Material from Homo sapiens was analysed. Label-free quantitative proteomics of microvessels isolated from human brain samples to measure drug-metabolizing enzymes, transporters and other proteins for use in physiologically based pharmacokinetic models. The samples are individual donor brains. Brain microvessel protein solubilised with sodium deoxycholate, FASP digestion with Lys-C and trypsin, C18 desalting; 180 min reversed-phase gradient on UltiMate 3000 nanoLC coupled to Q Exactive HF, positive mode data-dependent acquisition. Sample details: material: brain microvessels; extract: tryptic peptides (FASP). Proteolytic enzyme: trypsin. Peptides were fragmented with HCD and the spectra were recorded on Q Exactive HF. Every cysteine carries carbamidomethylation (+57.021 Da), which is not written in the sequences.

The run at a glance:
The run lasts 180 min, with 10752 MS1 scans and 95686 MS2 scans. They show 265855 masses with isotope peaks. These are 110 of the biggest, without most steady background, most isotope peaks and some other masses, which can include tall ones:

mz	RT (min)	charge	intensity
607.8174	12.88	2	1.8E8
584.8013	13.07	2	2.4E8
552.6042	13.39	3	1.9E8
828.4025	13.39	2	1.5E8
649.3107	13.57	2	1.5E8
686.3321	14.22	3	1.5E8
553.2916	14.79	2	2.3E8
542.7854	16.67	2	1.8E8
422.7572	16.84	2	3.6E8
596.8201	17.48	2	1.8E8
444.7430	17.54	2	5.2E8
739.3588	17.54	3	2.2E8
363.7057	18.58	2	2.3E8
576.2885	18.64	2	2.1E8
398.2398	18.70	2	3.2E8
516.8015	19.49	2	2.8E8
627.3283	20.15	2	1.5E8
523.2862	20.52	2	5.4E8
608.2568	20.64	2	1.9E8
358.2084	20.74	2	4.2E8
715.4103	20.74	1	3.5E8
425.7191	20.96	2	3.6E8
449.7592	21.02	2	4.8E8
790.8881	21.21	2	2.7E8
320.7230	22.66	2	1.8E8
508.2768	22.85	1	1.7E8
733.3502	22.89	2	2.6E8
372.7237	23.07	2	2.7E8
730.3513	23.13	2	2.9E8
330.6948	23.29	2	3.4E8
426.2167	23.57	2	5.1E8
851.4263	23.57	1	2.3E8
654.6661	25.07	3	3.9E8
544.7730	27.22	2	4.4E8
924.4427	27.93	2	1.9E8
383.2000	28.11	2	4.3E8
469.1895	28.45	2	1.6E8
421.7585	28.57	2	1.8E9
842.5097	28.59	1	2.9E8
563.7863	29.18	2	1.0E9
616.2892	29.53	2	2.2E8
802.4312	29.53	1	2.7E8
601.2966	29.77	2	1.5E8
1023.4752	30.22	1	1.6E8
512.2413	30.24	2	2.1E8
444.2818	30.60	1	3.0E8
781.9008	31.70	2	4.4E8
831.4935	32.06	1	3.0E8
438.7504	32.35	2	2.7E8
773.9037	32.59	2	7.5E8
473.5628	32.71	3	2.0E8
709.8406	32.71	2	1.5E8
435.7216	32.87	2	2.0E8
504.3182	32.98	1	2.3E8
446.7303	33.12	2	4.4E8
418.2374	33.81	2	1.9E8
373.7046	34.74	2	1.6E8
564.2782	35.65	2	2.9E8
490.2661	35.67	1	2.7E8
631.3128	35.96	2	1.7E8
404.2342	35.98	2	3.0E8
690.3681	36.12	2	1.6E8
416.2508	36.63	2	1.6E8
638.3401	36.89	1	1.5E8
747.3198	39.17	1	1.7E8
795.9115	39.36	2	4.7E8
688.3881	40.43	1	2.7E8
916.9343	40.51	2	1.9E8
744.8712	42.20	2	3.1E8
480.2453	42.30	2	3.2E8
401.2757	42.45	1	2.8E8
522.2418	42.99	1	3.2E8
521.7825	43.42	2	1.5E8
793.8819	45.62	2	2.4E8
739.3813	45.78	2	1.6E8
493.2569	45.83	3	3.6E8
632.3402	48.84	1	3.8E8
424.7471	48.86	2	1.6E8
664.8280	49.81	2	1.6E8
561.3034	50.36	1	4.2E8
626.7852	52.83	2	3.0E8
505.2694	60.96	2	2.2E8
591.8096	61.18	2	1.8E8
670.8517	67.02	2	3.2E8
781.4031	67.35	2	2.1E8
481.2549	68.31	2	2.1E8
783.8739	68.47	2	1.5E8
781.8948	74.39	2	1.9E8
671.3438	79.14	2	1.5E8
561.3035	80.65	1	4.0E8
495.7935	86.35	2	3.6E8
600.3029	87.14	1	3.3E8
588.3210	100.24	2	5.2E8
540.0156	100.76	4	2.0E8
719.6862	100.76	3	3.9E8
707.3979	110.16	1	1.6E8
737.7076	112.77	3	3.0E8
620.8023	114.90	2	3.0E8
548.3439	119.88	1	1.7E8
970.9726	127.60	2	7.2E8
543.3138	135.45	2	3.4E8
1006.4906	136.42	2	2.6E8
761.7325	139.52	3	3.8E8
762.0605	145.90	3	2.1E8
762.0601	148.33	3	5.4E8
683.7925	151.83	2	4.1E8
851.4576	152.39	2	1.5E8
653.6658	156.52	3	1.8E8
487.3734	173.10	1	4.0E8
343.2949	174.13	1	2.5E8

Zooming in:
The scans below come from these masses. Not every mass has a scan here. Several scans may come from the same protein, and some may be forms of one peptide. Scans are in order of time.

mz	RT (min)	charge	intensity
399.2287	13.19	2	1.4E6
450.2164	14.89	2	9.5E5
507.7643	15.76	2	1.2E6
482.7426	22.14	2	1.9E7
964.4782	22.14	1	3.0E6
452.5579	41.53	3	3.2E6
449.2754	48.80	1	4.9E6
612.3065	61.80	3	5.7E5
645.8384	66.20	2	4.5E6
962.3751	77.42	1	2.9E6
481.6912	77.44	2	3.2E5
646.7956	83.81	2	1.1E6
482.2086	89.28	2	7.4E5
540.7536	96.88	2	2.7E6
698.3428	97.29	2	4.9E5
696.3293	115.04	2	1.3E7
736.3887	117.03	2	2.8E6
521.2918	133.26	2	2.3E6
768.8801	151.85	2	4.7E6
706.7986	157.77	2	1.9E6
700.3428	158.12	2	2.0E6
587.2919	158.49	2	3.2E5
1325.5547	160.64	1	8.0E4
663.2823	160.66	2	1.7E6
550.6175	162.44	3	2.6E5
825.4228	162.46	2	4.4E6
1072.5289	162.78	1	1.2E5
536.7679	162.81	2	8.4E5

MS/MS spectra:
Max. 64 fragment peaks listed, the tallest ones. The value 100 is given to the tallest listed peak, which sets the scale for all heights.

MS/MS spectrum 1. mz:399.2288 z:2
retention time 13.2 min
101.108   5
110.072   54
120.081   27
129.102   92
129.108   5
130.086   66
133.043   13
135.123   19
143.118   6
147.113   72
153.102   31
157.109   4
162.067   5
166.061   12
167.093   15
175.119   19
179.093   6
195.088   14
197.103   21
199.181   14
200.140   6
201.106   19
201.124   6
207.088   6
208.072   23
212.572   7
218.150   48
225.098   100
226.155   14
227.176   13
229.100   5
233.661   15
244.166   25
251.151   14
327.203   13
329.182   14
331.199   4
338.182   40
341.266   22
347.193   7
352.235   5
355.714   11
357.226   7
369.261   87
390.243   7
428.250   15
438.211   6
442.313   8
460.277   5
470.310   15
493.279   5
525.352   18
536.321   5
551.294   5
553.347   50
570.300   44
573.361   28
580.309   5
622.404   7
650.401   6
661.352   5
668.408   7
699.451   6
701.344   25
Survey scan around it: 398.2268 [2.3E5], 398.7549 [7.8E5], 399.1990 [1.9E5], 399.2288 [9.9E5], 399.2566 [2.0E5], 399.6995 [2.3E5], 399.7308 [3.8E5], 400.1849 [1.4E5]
Match: SHLIEAK - 0.99
Fragment assignments:
- 225.098: b(2)
- 129.102: y(1)-18
- 147.113: y(1)
- 130.086: y(1)-17
- 110.072: Imm-H
- 218.150: y(2)
- 338.182: b(3)
- 573.361: y(5)
- 197.103: a(2)
- 329.182: y(3)-18
- 355.714: y(6)(2+)
- 347.193: y(3)
- 207.088: b(2)-18
- 201.124: y(2)-17
- 200.140: y(2)-18
- 580.309: b(5)
- 101.108: Imm-K
- 460.277: y(4)
- 493.279: int(HLIE)

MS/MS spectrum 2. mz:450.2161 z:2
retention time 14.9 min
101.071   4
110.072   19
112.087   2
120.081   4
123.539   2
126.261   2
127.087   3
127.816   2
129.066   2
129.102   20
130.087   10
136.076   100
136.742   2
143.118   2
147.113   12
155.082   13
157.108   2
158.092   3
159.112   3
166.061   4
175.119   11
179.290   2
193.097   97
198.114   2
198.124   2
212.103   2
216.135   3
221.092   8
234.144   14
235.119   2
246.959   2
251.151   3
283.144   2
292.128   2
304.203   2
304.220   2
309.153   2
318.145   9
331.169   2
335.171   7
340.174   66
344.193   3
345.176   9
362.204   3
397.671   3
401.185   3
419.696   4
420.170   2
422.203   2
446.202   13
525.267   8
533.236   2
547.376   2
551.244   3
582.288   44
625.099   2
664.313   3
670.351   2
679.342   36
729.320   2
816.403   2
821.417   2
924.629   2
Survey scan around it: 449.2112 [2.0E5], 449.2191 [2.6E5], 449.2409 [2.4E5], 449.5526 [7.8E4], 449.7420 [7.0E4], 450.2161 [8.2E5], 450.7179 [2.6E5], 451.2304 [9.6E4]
Match: GYPGYQSK - 0.99
Fragment assignments:
- 136.076: Imm-Y
- 193.097: a(2)
- 340.174: y(6)(2+)
- 582.288: y(5)
- 679.342: y(6)
- 129.102: y(1)-18
- 234.144: y(2)
- 446.202: int(PGYQ)
- 155.082: int(PG)
- 147.113: y(1)
- 130.087: y(1)-17
- 318.145: b(3)
- 345.176: y(3)-17
- 525.267: y(4)
- 221.092: b(2)
- 101.071: Imm-Q
- 344.193: y(3)-18
- 362.204: y(3)
- 127.087: int(PG-28)
- 216.135: y(2)-18
- 331.169: y(6)-18(2+)
- 292.128: int(YQ)
- 533.236: int(PGYQS)

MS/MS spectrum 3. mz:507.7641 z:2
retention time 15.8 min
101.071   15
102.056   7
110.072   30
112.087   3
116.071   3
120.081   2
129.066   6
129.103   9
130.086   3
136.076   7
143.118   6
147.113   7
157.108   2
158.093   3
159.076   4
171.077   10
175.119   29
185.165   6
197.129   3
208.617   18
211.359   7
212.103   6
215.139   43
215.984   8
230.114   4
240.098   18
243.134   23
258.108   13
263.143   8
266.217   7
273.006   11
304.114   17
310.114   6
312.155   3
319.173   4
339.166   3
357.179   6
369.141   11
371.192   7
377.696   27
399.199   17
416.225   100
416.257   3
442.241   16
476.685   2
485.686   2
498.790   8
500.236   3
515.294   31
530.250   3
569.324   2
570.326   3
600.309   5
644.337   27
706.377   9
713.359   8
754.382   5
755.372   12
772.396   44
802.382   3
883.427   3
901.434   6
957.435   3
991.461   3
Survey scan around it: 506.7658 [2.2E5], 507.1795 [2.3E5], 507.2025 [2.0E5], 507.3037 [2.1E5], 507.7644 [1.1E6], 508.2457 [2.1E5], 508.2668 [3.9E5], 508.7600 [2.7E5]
Match: LEQEVPGSR - 0.99
Fragment assignments:
- 416.225: y(4)
- 772.396: y(7)
- 215.139: a(2)
- 515.294: y(5)
- 175.119: y(1)
- 644.337: y(6)
- 377.696: y(7)-18(2+)
- 243.134: b(2)
- 208.617: y(4)(2+)
- 240.098: int(EQ-18)
- 399.199: y(4)-17
- 101.071: Imm-Q
- 258.108: int(EQ)
- 755.372: y(7)-17
- 371.192: b(3)
- 102.056: Imm-E
- 357.179: int(QEV)
- 901.434: y(8)
- 754.382: y(7)-18
- 319.173: y(3)
- 230.114: int(EQ-28)
- 158.093: y(1)-17
- 197.129: int(VP)
- 500.236: b(4)
- 112.087: Imm-R-17
- 883.427: y(8)-18
- 339.166: int(QEV-18)
- 157.108: y(1)-18

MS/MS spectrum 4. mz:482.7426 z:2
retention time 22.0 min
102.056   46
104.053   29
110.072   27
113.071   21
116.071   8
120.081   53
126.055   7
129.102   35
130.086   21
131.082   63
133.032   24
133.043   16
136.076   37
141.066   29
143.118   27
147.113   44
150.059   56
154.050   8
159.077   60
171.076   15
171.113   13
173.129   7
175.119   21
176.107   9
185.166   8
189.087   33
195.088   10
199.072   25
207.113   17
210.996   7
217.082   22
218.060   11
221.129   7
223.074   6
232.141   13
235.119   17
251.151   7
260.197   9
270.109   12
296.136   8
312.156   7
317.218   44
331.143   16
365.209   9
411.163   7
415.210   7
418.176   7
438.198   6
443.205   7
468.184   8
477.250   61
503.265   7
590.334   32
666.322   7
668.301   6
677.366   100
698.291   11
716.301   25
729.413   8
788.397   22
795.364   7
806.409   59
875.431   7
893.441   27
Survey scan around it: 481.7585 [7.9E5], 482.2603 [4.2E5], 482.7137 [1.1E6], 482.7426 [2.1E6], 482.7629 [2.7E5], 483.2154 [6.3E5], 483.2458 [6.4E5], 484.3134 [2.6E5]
Match: ASESLCGLK - 0.99
Fragment assignments:
- 677.366: y(6)
- 131.082: a(2)
- 477.250: y(4)
- 159.077: b(2)
- 806.409: y(7)
- 102.056: Imm-E
- 317.218: y(3)
- 147.113: y(1)
- 129.102: y(1)-18
- 189.087: int(SE-28)
- 590.334: y(5)
- 141.066: b(2)-18
- 143.118: int(GL-28)
- 893.441: y(8)
- 199.072: int(SE-18)
- 217.082: int(SE)
- 788.397: y(7)-18
- 130.086: y(1)-17
- 331.143: int(LCG)
- 133.043: Imm-C(cam)
- 171.113: int(GL)
- 270.109: b(3)-18
- 218.060: int(CG)
- 260.197: y(2)
- 418.176: int(SLCG)
- 875.431: y(8)-18

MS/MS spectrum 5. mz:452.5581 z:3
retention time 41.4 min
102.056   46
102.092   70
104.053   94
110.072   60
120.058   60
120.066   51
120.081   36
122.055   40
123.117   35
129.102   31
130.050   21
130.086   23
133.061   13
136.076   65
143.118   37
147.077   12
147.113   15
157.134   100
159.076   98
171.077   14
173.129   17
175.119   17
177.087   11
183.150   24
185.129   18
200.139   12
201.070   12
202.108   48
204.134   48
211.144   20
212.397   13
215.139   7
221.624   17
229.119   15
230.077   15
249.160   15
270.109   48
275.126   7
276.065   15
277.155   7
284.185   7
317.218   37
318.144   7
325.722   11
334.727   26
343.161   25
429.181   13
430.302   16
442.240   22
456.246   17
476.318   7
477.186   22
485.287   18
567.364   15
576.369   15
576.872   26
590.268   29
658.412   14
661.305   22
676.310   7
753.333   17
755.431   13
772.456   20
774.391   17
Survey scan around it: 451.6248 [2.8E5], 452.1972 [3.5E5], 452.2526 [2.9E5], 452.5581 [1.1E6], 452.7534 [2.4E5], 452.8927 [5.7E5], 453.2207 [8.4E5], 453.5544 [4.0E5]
Match: ALSDHHIYLEGT - 0.80; else none of these - 0.20
Fragment assignments:
- 157.134: a(2)
- 159.076: y(2)-18
- 136.076: Imm-Y
- 110.072: Imm-H
- 120.066: y(1)
- 102.056: y(1)-18
- 661.305: b(6)
- 477.186: int(SDHH)
- 185.129: b(2)
- 774.391: b(7)
- 177.087: y(2)

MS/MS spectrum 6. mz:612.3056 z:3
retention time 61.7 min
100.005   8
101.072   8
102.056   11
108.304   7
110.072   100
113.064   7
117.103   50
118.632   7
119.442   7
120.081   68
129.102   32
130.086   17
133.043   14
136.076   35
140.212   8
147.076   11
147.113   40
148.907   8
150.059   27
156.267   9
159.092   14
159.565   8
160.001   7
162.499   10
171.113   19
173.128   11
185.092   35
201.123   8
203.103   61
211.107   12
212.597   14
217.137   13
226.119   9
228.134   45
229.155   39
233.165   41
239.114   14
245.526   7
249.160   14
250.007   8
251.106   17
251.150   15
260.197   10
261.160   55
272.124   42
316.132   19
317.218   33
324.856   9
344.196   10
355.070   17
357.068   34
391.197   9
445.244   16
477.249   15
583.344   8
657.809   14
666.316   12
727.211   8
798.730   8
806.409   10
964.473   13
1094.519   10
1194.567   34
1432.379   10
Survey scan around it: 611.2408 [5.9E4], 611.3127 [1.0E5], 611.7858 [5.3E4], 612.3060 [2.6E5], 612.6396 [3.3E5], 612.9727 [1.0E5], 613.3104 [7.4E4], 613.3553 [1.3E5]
Against scan 4, the neutral mass is about 870.42 Da heavier. Recurring here: scan 4's y(1), y(2), y(3), y(4) and y(7).
Match: VQYIHTEASESLCGLK - 0.99
Fragment assignments:
- 110.072: Imm-H
- 228.134: b(2)
- 147.113: y(1)
- 136.076: Imm-Y
- 1194.567: y(11)
- 317.218: y(3)
- 129.102: y(1)-18
- 130.086: y(1)-17
- 477.249: y(4)
- 133.043: Imm-C(cam)
- 657.809: y(12)-17(2+)
- 964.473: y(9)
- 666.316: y(12)(2+)
- 211.107: b(2)-17
- 102.056: Imm-E
- 806.409: y(7)
- 260.197: y(2)
- 391.197: b(3)
- 101.072: Imm-Q

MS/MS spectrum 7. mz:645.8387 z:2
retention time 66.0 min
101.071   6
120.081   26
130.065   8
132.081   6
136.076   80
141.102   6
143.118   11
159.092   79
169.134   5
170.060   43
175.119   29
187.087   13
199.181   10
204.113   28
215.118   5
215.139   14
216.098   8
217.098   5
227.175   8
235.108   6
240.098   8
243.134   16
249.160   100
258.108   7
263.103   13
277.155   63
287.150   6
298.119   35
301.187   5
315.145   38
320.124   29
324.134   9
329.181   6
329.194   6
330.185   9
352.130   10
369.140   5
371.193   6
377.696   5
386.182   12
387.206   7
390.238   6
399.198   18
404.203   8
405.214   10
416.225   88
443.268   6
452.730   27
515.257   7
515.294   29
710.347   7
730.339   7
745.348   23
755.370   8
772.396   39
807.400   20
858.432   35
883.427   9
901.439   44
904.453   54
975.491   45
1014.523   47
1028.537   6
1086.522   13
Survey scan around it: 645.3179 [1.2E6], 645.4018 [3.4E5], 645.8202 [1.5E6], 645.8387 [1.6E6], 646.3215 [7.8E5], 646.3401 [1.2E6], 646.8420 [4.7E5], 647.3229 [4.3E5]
Relative to scan 3, this peptide measures about 276.15 Da heavier. Shared peaks include that scan's y(1), y(4), y(5), y(7) and y(8).
Match: YLLEQEVPGSR - 0.99
Fragment assignments:
- 249.160: a(2)
- 416.225: y(4)
- 136.076: Imm-Y
- 277.155: b(2)
- 1014.523: y(9)
- 901.439: y(8)
- 772.396: y(7)
- 858.432: b(7)-17
- 515.294: y(5)
- 175.119: y(1)
- 399.198: y(4)-17
- 243.134: int(LE)
- 215.139: int(LE-28)
- 199.181: int(LL-28)
- 883.427: y(8)-18
- 227.175: int(LL)
- 240.098: int(EQ-18)
- 755.370: y(7)-17
- 258.108: int(EQ)
- 371.193: int(LEQ)
- 101.071: Imm-Q
- 390.238: b(3)
- 377.696: y(7)-18(2+)

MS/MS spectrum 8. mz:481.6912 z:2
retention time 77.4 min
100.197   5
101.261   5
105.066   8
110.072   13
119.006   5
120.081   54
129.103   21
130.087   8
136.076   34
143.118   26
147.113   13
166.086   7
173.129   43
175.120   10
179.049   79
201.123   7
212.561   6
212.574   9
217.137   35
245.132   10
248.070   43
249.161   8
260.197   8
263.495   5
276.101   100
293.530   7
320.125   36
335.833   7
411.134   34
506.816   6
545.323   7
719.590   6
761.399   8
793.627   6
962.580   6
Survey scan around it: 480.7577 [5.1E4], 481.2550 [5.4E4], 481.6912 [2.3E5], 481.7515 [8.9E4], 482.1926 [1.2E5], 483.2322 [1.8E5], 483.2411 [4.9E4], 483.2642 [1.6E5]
Match: SCYYLPC - 0.90
Fragment assignments:
- 276.101: y(2)
- 179.049: y(1)
- 248.070: b(2)
- 136.076: Imm-Y
- 411.134: b(3)

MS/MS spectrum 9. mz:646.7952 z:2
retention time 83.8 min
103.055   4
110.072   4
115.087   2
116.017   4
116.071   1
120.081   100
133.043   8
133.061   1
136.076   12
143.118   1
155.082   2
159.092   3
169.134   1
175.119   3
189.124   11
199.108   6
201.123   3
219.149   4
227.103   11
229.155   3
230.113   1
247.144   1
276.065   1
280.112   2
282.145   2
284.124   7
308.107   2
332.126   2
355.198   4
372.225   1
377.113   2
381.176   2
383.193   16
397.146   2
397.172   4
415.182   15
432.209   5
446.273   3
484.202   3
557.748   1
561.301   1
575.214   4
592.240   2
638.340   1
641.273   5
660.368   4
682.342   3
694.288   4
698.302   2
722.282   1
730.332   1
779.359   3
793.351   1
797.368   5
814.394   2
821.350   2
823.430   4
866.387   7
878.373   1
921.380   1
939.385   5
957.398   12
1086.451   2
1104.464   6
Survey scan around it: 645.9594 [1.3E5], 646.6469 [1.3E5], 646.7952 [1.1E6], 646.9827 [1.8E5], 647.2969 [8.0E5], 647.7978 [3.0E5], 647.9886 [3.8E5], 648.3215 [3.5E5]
Match: VGPEPTTDCFVA - 0.80; else none of these - 0.20
Fragment assignments:
- 120.081: Imm-F
- 383.193: b(4)
- 415.182: int(PTTD)
- 957.398: b(9)
- 227.103: int(PE)
- 189.124: y(2)
- 133.043: Imm-C(cam)
- 284.124: int(GPE)
- 1104.464: b(10)
- 199.108: int(PT)
- 797.368: b(8)
- 641.273: int(PEPTTD)
- 939.385: b(9)-18
- 355.198: a(4)
- 219.149: int(FV-28)
- 694.288: y(6)-18
- 575.214: int(PTTDC)
- 682.342: b(7)
- 779.359: b(8)-18
- 1086.451: b(10)-18
- 377.113: int(TDC)
- 381.176: int(GPEP)
- 308.107: int(CF)
- 155.082: int(GP)
- 280.112: int(CF-28)
- 722.282: int(PTTDCF)
- 247.144: int(FV)
- 276.065: int(DC)

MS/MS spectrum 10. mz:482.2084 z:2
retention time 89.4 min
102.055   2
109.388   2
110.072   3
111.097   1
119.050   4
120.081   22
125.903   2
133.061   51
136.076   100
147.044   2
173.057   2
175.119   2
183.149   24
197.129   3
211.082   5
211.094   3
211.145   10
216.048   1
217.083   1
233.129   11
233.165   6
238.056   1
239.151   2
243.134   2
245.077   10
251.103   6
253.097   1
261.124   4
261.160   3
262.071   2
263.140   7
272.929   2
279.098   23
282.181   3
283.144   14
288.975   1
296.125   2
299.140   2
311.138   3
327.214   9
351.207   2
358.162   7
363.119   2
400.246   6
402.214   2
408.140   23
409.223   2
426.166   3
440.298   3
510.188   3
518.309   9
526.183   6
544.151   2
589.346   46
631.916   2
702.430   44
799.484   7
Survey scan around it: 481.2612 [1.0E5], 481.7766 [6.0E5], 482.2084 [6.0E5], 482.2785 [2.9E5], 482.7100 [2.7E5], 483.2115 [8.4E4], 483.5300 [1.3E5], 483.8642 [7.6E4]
Match: YDEIFYN - 0.75; else none of these - 0.25
Fragment assignments:
- 136.076: Imm-Y
- 133.061: y(1)
- 408.140: b(3)
- 279.098: b(2)
- 120.081: Imm-F
- 283.144: int(FY-28)
- 245.077: int(DE)
- 358.162: int(DEI)
- 251.103: a(2)
- 233.165: int(IF-28)
- 311.138: int(FY)
- 426.166: y(3)-17
- 261.160: int(IF)
- 102.055: Imm-E
- 296.125: y(2)
- 243.134: int(EI)
- 217.083: int(DE-28)

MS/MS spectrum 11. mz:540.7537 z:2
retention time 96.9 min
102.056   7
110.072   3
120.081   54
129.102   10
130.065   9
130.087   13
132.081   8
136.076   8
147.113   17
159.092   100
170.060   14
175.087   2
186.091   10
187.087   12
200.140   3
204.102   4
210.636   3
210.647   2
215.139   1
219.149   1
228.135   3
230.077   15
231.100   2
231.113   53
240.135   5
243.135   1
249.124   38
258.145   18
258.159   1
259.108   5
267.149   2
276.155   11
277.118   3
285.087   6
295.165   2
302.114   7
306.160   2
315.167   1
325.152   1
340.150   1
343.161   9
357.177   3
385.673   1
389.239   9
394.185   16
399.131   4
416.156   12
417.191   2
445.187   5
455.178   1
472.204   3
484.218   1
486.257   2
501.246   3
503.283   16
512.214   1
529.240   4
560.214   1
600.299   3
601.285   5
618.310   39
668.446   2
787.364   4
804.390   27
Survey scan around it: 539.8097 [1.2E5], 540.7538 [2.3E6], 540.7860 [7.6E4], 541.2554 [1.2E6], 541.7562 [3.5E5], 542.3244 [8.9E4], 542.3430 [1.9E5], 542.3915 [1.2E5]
Match: EFWDNLEK - 0.99
Fragment assignments:
- 159.092: Imm-W
- 120.081: Imm-F
- 618.310: y(5)
- 249.124: a(2)
- 804.390: y(6)
- 258.145: y(2)-18
- 147.113: y(1)
- 503.283: y(4)
- 394.185: y(6)-17(2+)
- 230.077: int(DN)
- 130.087: y(1)-17
- 416.156: int(WDN)
- 276.155: y(2)
- 129.102: y(1)-18
- 389.239: y(3)
- 343.161: int(DNL)
- 102.056: a(1)
- 302.114: int(WD)
- 259.108: b(2)-18
- 601.285: y(5)-17
- 445.187: b(3)-18
- 529.240: int(WDNL)
- 787.364: y(6)-17
- 228.135: int(NL)
- 200.140: int(NL-28)
- 472.204: int(DNLE)
- 357.177: int(NLE)
- 600.299: y(5)-18
- 277.118: b(2)
- 486.257: y(4)-17
- 243.135: int(LE)
- 560.214: b(4)-18
- 215.139: int(LE-28)

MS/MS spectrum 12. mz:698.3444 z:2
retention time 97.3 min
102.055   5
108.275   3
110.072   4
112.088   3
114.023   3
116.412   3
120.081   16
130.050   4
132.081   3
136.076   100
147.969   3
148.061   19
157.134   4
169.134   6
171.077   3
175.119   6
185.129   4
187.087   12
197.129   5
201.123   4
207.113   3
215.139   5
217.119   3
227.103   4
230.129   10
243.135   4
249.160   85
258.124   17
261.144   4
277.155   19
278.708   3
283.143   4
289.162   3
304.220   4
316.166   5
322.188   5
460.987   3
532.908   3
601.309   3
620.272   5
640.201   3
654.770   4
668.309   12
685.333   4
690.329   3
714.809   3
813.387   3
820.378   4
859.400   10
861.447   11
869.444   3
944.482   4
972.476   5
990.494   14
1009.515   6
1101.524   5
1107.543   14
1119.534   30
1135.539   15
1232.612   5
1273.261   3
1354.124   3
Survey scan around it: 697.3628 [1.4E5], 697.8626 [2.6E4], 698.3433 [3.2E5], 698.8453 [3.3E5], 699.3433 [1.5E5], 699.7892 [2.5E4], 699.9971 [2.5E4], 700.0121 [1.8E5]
Match: YLEEERPFAIE - 0.99
Fragment assignments:
- 136.076: Imm-Y
- 249.160: a(2)
- 1119.534: y(9)
- 148.061: y(1)
- 277.155: b(2)
- 120.081: Imm-F
- 1135.539: b(9)
- 990.494: y(8)
- 1107.543: a(9)
- 861.447: y(7)
- 102.055: Imm-E
- 972.476: y(8)-18
- 316.166: int(PFA)
- 1232.612: y(10)
- 1101.524: y(9)-18
- 261.144: y(2)
- 185.129: int(AI)
- 130.050: y(1)-18
- 243.135: y(2)-18
- 820.378: b(6)
- 157.134: int(AI-28)
- 112.088: Imm-R-17

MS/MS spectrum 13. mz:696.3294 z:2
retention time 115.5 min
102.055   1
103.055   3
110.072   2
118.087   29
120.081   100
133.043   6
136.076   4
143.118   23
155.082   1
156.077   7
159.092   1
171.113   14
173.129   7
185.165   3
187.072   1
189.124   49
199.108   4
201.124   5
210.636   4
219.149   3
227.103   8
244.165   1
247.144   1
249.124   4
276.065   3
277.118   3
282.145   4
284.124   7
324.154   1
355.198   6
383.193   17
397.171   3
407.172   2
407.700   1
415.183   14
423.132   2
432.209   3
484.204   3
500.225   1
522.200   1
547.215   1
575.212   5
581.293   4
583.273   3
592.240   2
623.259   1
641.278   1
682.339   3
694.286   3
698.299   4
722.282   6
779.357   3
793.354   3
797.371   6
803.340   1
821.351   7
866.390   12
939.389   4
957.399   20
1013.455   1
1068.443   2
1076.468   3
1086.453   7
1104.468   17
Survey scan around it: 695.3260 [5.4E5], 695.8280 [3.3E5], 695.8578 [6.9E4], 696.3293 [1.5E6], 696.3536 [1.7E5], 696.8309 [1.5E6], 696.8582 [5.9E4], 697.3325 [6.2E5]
Match: VGPEPTTDCFVAV - 0.99
Fragment assignments:
- 120.081: Imm-F
- 189.124: y(2)
- 118.087: y(1)
- 957.399: b(9)
- 1104.468: b(10)
- 383.193: b(4)
- 415.183: int(PTTD)
- 171.113: y(2)-18
- 227.103: int(PE)
- 1086.453: b(10)-18
- 284.124: int(GPE)
- 797.371: b(8)
- 133.043: Imm-C(cam)
- 722.282: int(PTTDCF)
- 355.198: a(4)
- 575.212: int(PTTDC)
- 939.389: b(9)-18
- 199.108: int(PT)
- 581.293: b(6)
- 219.149: int(FV-28)
- 682.339: b(7)
- 1076.468: a(10)
- 276.065: int(DC)
- 779.357: b(8)-18
- 793.354: y(7)-18
- 423.132: int(DCF)
- 407.172: int(CFV)
- 155.082: int(GP)
- 522.200: int(DCFV)
- 324.154: int(PEP)
- 102.055: Imm-E
- 247.144: int(FV)
- 641.278: int(PEPTTD)

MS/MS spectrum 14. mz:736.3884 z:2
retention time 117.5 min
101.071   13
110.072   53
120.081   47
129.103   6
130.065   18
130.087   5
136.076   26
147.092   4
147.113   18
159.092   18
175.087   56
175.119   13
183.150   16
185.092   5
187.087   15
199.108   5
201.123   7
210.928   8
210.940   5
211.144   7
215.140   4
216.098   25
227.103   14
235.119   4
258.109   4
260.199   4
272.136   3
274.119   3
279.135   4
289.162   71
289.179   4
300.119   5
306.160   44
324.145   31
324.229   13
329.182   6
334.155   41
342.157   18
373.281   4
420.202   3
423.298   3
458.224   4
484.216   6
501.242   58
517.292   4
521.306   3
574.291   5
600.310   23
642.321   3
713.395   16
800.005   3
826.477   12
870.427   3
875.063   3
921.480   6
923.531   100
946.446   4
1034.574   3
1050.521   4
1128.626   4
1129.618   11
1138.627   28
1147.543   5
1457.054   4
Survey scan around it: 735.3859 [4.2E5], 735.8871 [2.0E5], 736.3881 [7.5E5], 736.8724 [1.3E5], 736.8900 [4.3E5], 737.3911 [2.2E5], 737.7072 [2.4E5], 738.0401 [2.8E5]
Match: FWSQPLLVPDNR - 0.99
Fragment assignments:
- 923.531: y(8)
- 289.162: y(2)
- 501.242: y(4)
- 120.081: Imm-F
- 306.160: a(2)
- 334.155: b(2)
- 1138.627: y(10)
- 216.098: int(SQ)
- 600.310: y(5)
- 159.092: Imm-W
- 713.395: y(6)
- 183.150: int(PL-28)
- 324.229: int(PLL)
- 101.071: Imm-Q
- 175.119: y(1)
- 826.477: y(7)
- 211.144: int(PL)
- 484.216: y(4)-17
- 517.292: y(9)-18(2+)
- 272.136: y(2)-17
- 423.298: int(PLLV)
- 274.119: int(WS)

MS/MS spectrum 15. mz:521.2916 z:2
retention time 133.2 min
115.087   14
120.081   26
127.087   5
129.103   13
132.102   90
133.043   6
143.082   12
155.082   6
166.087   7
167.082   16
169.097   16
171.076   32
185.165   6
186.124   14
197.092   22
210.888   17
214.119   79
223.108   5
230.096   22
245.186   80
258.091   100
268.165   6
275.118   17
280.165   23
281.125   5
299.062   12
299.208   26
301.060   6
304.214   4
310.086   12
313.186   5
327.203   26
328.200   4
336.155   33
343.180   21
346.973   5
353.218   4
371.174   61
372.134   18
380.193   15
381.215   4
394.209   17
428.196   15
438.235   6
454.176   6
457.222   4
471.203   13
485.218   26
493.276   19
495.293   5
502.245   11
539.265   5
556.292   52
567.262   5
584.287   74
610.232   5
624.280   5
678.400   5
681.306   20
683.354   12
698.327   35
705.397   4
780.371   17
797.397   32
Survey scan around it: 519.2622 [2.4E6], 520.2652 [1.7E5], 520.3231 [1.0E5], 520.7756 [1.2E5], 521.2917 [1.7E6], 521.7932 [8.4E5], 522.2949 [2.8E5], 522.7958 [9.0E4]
Match: VNPCIGGVIL - 0.99
Fragment assignments:
- 132.102: y(1)
- 245.186: y(2)
- 214.119: b(2)
- 584.287: b(5)
- 371.174: int(PCI)
- 556.292: a(5)
- 698.327: b(7)
- 797.397: b(8)
- 485.218: int(NPCI)
- 327.203: int(IGGV)
- 197.092: b(2)-17
- 681.306: b(7)-17
- 372.134: int(NPC)
- 780.371: b(8)-17
- 428.196: int(PCIG)
- 186.124: a(2)
- 471.203: b(4)
- 454.176: b(4)-17
- 133.043: Imm-C(cam)
- 624.280: b(6)-17
- 567.262: b(5)-17

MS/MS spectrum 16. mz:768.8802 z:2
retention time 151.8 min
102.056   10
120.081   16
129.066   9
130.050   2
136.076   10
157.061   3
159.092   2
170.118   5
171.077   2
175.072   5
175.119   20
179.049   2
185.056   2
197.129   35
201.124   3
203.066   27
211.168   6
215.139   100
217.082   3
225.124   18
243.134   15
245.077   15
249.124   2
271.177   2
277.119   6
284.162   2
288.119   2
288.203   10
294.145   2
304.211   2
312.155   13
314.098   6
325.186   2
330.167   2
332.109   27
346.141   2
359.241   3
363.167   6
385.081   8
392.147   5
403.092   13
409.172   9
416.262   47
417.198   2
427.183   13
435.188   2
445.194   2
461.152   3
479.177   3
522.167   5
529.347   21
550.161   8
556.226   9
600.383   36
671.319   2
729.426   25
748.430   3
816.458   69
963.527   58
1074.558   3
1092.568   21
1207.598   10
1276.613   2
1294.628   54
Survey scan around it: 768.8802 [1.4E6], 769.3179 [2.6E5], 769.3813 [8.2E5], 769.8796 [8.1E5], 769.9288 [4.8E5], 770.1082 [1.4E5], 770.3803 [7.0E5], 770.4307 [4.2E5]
Match: EISDEFSEAIGALR - 0.99
Fragment assignments:
- 215.139: a(2)
- 816.458: y(8)
- 963.527: y(9)
- 1294.628: y(12)
- 416.262: y(4)
- 600.383: y(6)
- 332.109: int(SDE)
- 203.066: int(SD)
- 729.426: y(7)
- 529.347: y(5)
- 1092.568: y(10)
- 175.119: y(1)
- 225.124: b(2)-18
- 120.081: Imm-F
- 243.134: b(2)
- 245.077: int(DE)
- 427.183: b(4)-18
- 312.155: b(3)-18
- 1207.598: y(11)
- 288.203: y(2)
- 102.056: a(1)
- 556.226: b(5)-18
- 129.066: int(GA)
- 314.098: int(SDE-18)
- 277.119: int(EF)
- 175.072: int(SD-28)
- 392.147: int(DEF)
- 217.082: int(SE)
- 359.241: y(3)
- 479.177: int(SDEF)
- 1074.558: y(10)-18
- 201.124: int(IS)
- 1276.613: y(12)-18
- 185.056: int(SD-18)
- 249.124: int(EF-28)
- 271.177: y(2)-17
- 330.167: b(3)
- 288.119: int(SEA)
- 445.194: b(4)
- 417.198: a(4)
- 435.188: int(FSEA)

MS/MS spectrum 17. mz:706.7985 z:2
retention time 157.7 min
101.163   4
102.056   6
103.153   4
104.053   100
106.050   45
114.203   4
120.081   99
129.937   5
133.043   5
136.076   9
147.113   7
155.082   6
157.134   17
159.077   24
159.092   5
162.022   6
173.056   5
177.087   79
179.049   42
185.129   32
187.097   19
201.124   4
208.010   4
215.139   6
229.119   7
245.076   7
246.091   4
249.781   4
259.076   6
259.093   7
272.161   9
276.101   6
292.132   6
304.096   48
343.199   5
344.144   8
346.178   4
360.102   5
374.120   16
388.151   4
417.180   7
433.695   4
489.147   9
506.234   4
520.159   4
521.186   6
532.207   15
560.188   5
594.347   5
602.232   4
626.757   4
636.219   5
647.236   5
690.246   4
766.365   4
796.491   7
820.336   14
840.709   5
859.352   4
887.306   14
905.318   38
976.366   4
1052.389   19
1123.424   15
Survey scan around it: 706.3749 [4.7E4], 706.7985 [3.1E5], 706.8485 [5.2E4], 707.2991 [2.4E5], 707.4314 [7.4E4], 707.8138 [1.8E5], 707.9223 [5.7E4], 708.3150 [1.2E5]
Match: DGMLDDEEFALAS - 0.99
Fragment assignments:
- 104.053: Imm-M
- 120.081: Imm-F
- 177.087: y(2)
- 304.096: b(3)
- 106.050: y(1)
- 905.318: b(8)
- 185.129: int(AL)
- 159.077: y(2)-18
- 1052.389: b(9)
- 157.134: int(AL-28)
- 374.120: int(DEE)
- 1123.424: b(10)
- 532.207: b(5)
- 887.306: b(8)-18
- 272.161: y(3)-18
- 489.147: int(DDEE)
- 344.144: int(LDD)
- 417.180: b(4)
- 259.093: int(EE)
- 229.119: int(LD)
- 245.076: int(DE)
- 276.101: a(3)
- 521.186: int(DEEF)
- 102.056: Imm-E
- 343.199: y(4)-18
- 173.056: b(2)
- 360.102: int(DDE)
- 647.236: b(6)
- 766.365: y(7)
- 201.124: int(LD-28)

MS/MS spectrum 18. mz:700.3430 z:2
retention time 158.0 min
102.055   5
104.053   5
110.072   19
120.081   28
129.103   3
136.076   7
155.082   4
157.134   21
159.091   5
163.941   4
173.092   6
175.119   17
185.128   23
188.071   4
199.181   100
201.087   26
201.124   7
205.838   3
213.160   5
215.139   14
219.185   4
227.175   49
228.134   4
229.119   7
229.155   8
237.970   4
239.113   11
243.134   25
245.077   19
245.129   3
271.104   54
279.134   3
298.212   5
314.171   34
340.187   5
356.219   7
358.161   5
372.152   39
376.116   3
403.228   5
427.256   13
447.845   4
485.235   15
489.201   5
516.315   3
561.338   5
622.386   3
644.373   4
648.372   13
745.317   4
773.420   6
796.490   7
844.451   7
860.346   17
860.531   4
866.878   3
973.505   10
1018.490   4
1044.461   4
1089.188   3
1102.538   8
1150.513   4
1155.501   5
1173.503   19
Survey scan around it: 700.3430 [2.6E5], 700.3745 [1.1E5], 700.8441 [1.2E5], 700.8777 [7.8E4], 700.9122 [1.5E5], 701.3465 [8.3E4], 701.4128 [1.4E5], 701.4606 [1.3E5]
Match: LLEALDEMLTHD - 0.99
Fragment assignments:
- 199.181: a(2)
- 271.104: y(2)
- 227.175: b(2)
- 372.152: y(3)
- 314.171: int(LEA)
- 201.087: int(EA)
- 243.134: int(LE)
- 185.128: int(AL)
- 157.134: int(AL-28)
- 1173.503: y(10)
- 245.077: int(DE)
- 110.072: Imm-H
- 860.346: y(7)
- 485.235: y(4)
- 215.139: int(LT)
- 427.256: b(4)
- 239.113: int(TH)
- 229.119: int(LD)
- 356.219: b(3)
- 201.124: int(LD-28)
- 173.092: int(EA-28)
- 1155.501: y(10)-18
- 489.201: int(LDEM)
- 104.053: Imm-M
- 102.055: Imm-E
- 358.161: int(LDE)
- 1044.461: y(9)
- 745.317: y(6)
- 376.116: int(DEM)

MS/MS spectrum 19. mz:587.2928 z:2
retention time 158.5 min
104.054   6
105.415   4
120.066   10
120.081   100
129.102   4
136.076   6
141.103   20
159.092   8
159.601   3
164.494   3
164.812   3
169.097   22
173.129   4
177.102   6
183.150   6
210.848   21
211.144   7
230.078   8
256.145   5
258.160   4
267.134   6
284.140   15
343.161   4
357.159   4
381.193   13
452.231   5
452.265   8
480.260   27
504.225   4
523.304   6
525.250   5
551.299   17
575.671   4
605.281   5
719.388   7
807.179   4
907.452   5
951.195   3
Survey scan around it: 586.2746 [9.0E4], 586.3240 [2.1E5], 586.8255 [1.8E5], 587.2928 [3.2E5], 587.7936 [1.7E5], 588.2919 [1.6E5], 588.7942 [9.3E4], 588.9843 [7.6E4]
Match: APPWVPAMGFT - 0.99
Fragment assignments:
- 120.081: Imm-F
- 480.260: int(PPWV)
- 169.097: b(2)
- 141.103: a(2)
- 551.299: b(5)
- 284.140: int(PW)
- 381.193: int(PPW)
- 120.066: y(1)
- 159.092: Imm-W
- 719.388: b(7)
- 267.134: y(2)
- 523.304: a(5)
- 104.054: Imm-M
- 605.281: y(6)-18
- 907.452: b(9)
- 452.231: b(4)
- 256.145: int(PW-28)
- 504.225: int(PAMGF)
- 357.159: int(PAMG)

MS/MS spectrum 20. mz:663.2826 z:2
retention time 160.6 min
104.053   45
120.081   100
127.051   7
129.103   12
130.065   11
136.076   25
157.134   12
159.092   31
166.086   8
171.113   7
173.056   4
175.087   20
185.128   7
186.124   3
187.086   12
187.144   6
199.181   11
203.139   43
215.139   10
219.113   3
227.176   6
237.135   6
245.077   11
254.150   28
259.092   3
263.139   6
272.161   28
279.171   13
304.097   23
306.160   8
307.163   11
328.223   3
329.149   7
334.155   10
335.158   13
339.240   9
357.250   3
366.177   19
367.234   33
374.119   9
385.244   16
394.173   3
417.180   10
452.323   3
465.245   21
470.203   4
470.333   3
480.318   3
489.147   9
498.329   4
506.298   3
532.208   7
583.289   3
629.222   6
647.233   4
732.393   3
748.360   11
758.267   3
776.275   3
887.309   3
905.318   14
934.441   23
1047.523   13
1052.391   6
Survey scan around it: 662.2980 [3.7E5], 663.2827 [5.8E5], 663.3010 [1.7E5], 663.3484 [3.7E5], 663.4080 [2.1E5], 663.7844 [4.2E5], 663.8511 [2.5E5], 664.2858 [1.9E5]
Relative to scan 17, this peptide measures about 87.03 Da lighter. Shared peaks include scan 17's b(2), b(3), b(4), b(5), b(6), b(8) and b(9).
Match: DGMLDDEEFALA - 0.99
Fragment assignments:
- 120.081: Imm-F
- 104.053: Imm-M
- 203.139: y(2)
- 304.097: b(3)
- 905.318: b(8)
- 417.180: b(4)
- 374.119: int(DEE)
- 489.147: int(DDEE)
- 185.128: y(2)-18
- 532.208: b(5)
- 1052.391: b(9)
- 629.222: b(6)-18
- 647.233: b(6)
- 173.056: b(2)
- 758.267: b(7)-18
- 776.275: b(7)
- 887.309: b(8)-18

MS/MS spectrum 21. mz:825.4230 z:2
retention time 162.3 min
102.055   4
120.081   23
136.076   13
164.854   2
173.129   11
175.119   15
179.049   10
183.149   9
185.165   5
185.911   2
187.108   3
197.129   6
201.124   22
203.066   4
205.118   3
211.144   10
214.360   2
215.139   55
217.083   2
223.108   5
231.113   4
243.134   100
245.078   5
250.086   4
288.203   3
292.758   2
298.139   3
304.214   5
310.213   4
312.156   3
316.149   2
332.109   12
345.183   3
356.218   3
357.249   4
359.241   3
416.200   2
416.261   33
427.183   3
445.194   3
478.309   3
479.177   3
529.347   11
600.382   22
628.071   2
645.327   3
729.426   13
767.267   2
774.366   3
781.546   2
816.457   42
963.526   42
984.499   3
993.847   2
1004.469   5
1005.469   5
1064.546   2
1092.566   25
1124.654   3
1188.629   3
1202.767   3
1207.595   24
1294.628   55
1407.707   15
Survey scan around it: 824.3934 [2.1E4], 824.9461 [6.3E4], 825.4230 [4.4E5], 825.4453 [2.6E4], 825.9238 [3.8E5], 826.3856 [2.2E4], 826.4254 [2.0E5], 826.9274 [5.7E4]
Against scan 16, the neutral mass is about 113.09 Da heavier. Recurring here: that scan's y(5), y(6), y(7), y(8), y(9), y(10), y(11) and y(12). Shifted by that mass: that scan's b(2) to 356.218 (b(3) here).
Match: LEISDEFSEAIGALR - 0.99
Fragment assignments:
- 243.134: b(2)
- 215.139: a(2)
- 1294.628: y(12)
- 816.457: y(8)
- 963.526: y(9)
- 416.261: y(4)
- 1092.566: y(10)
- 1207.595: y(11)
- 120.081: Imm-F
- 600.382: y(6)
- 201.124: int(IS)
- 1407.707: y(13)
- 175.119: y(1)
- 729.426: y(7)
- 332.109: int(SDE)
- 529.347: y(5)
- 173.129: int(IS-28)
- 245.078: int(DE)
- 102.055: Imm-E
- 203.066: int(SD)
- 298.139: int(ISD-18)
- 479.177: int(SDEF)
- 288.203: y(2)
- 356.218: b(3)
- 359.241: y(3)
- 445.194: int(EISD)
- 217.083: int(SE)
- 316.149: int(ISD)

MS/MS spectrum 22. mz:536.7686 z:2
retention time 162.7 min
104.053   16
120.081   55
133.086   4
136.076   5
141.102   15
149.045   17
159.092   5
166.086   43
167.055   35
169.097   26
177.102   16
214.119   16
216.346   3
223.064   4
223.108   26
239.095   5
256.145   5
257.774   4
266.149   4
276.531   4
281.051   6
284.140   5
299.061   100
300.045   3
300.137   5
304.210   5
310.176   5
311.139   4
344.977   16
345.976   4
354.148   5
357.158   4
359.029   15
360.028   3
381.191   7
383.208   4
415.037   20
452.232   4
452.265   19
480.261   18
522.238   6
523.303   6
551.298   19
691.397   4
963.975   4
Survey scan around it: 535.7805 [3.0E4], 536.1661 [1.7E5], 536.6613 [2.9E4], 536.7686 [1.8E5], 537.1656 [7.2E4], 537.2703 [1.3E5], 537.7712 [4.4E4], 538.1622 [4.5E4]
Compared with scan 19, the neutral mass is about 101.05 Da lighter. Shared peaks include that scan's b(2), b(4) and b(5). Shifted by that mass: scan 19's y(2) to 166.086 (y(1) here).
Match: APPWVPAMGF - 0.99
Fragment assignments:
- 120.081: Imm-F
- 166.086: y(1)
- 223.108: y(2)
- 169.097: b(2)
- 551.298: b(5)
- 480.261: int(PPWV)
- 104.053: Imm-M
- 141.102: a(2)
- 381.191: int(PPW)
- 522.238: y(5)
- 523.303: a(5)
- 159.092: Imm-W
- 300.137: int(PAM)
- 354.148: y(3)
- 383.208: int(PWV)
- 266.149: b(3)
- 452.232: b(4)
- 357.158: int(PAMG)

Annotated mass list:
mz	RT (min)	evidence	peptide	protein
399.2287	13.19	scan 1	SHLIEAK	EHD2 (or a close relative)
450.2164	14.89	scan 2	GYPGYQSK	TIMP3
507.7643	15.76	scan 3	LEQEVPGSR	EHD2
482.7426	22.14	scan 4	ASESLCGLK	TIMP3
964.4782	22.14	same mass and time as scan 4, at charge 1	ASESLCGLK	TIMP3
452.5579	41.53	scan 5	ALSDHHIYLEGT (uncertain)	ALDOA, if the peptide is right
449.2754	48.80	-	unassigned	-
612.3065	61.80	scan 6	VQYIHTEASESLCGLK	TIMP3
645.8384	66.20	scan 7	YLLEQEVPGSR	EHD2
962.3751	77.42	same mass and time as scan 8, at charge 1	SCYYLPC	TIMP3
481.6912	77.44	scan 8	SCYYLPC	TIMP3
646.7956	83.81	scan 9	VGPEPTTDCFVA (uncertain)	EHD2, if the peptide is right
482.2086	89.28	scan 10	YDEIFYN (uncertain)	EHD2, if the peptide is right
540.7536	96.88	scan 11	EFWDNLEK	APOA1
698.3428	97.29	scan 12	YLEEERPFAIE	HSPA4L
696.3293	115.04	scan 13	VGPEPTTDCFVAV	EHD2
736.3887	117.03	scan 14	FWSQPLLVPDNR	EHD2
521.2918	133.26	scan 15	VNPCIGGVIL	ALDOA
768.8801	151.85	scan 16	EISDEFSEAIGALR	EHD2
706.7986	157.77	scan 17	DGMLDDEEFALAS	EHD2
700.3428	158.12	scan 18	LLEALDEMLTHD	EHD2
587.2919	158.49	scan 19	APPWVPAMGFT	TSPO
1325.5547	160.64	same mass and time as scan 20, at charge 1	DGMLDDEEFALA	EHD2
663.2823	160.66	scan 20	DGMLDDEEFALA	EHD2
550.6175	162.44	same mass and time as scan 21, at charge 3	LEISDEFSEAIGALR	EHD2
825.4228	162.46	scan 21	LEISDEFSEAIGALR	EHD2
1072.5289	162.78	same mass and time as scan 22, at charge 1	APPWVPAMGF	TSPO
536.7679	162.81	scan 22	APPWVPAMGF	TSPO

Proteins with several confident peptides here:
- Scans 1, 3, 7, 13, 14, 16, 17, 18, 20 and 21: 10 peptides of EH domain-containing protein 2 (EHD2, Q9NZN4). These scans cover residues 77-100, 194-208, 257-268, 378-389 and 498-516 of its 543 residues. 1 of the peptides could also come from a close relative. Scans 9 and 10 may belong here too.
- Scans 2, 4, 6 and 8: 4 peptides of Metalloproteinase inhibitor 3 (TIMP3, P35625). These scans cover residues 79-94, 149-155 and 173-180 of its 211 residues.
- Scans 19 and 22: 2 peptides of Translocator protein (TSPO, P30536). These scans cover residues 2-12 of its 169 residues.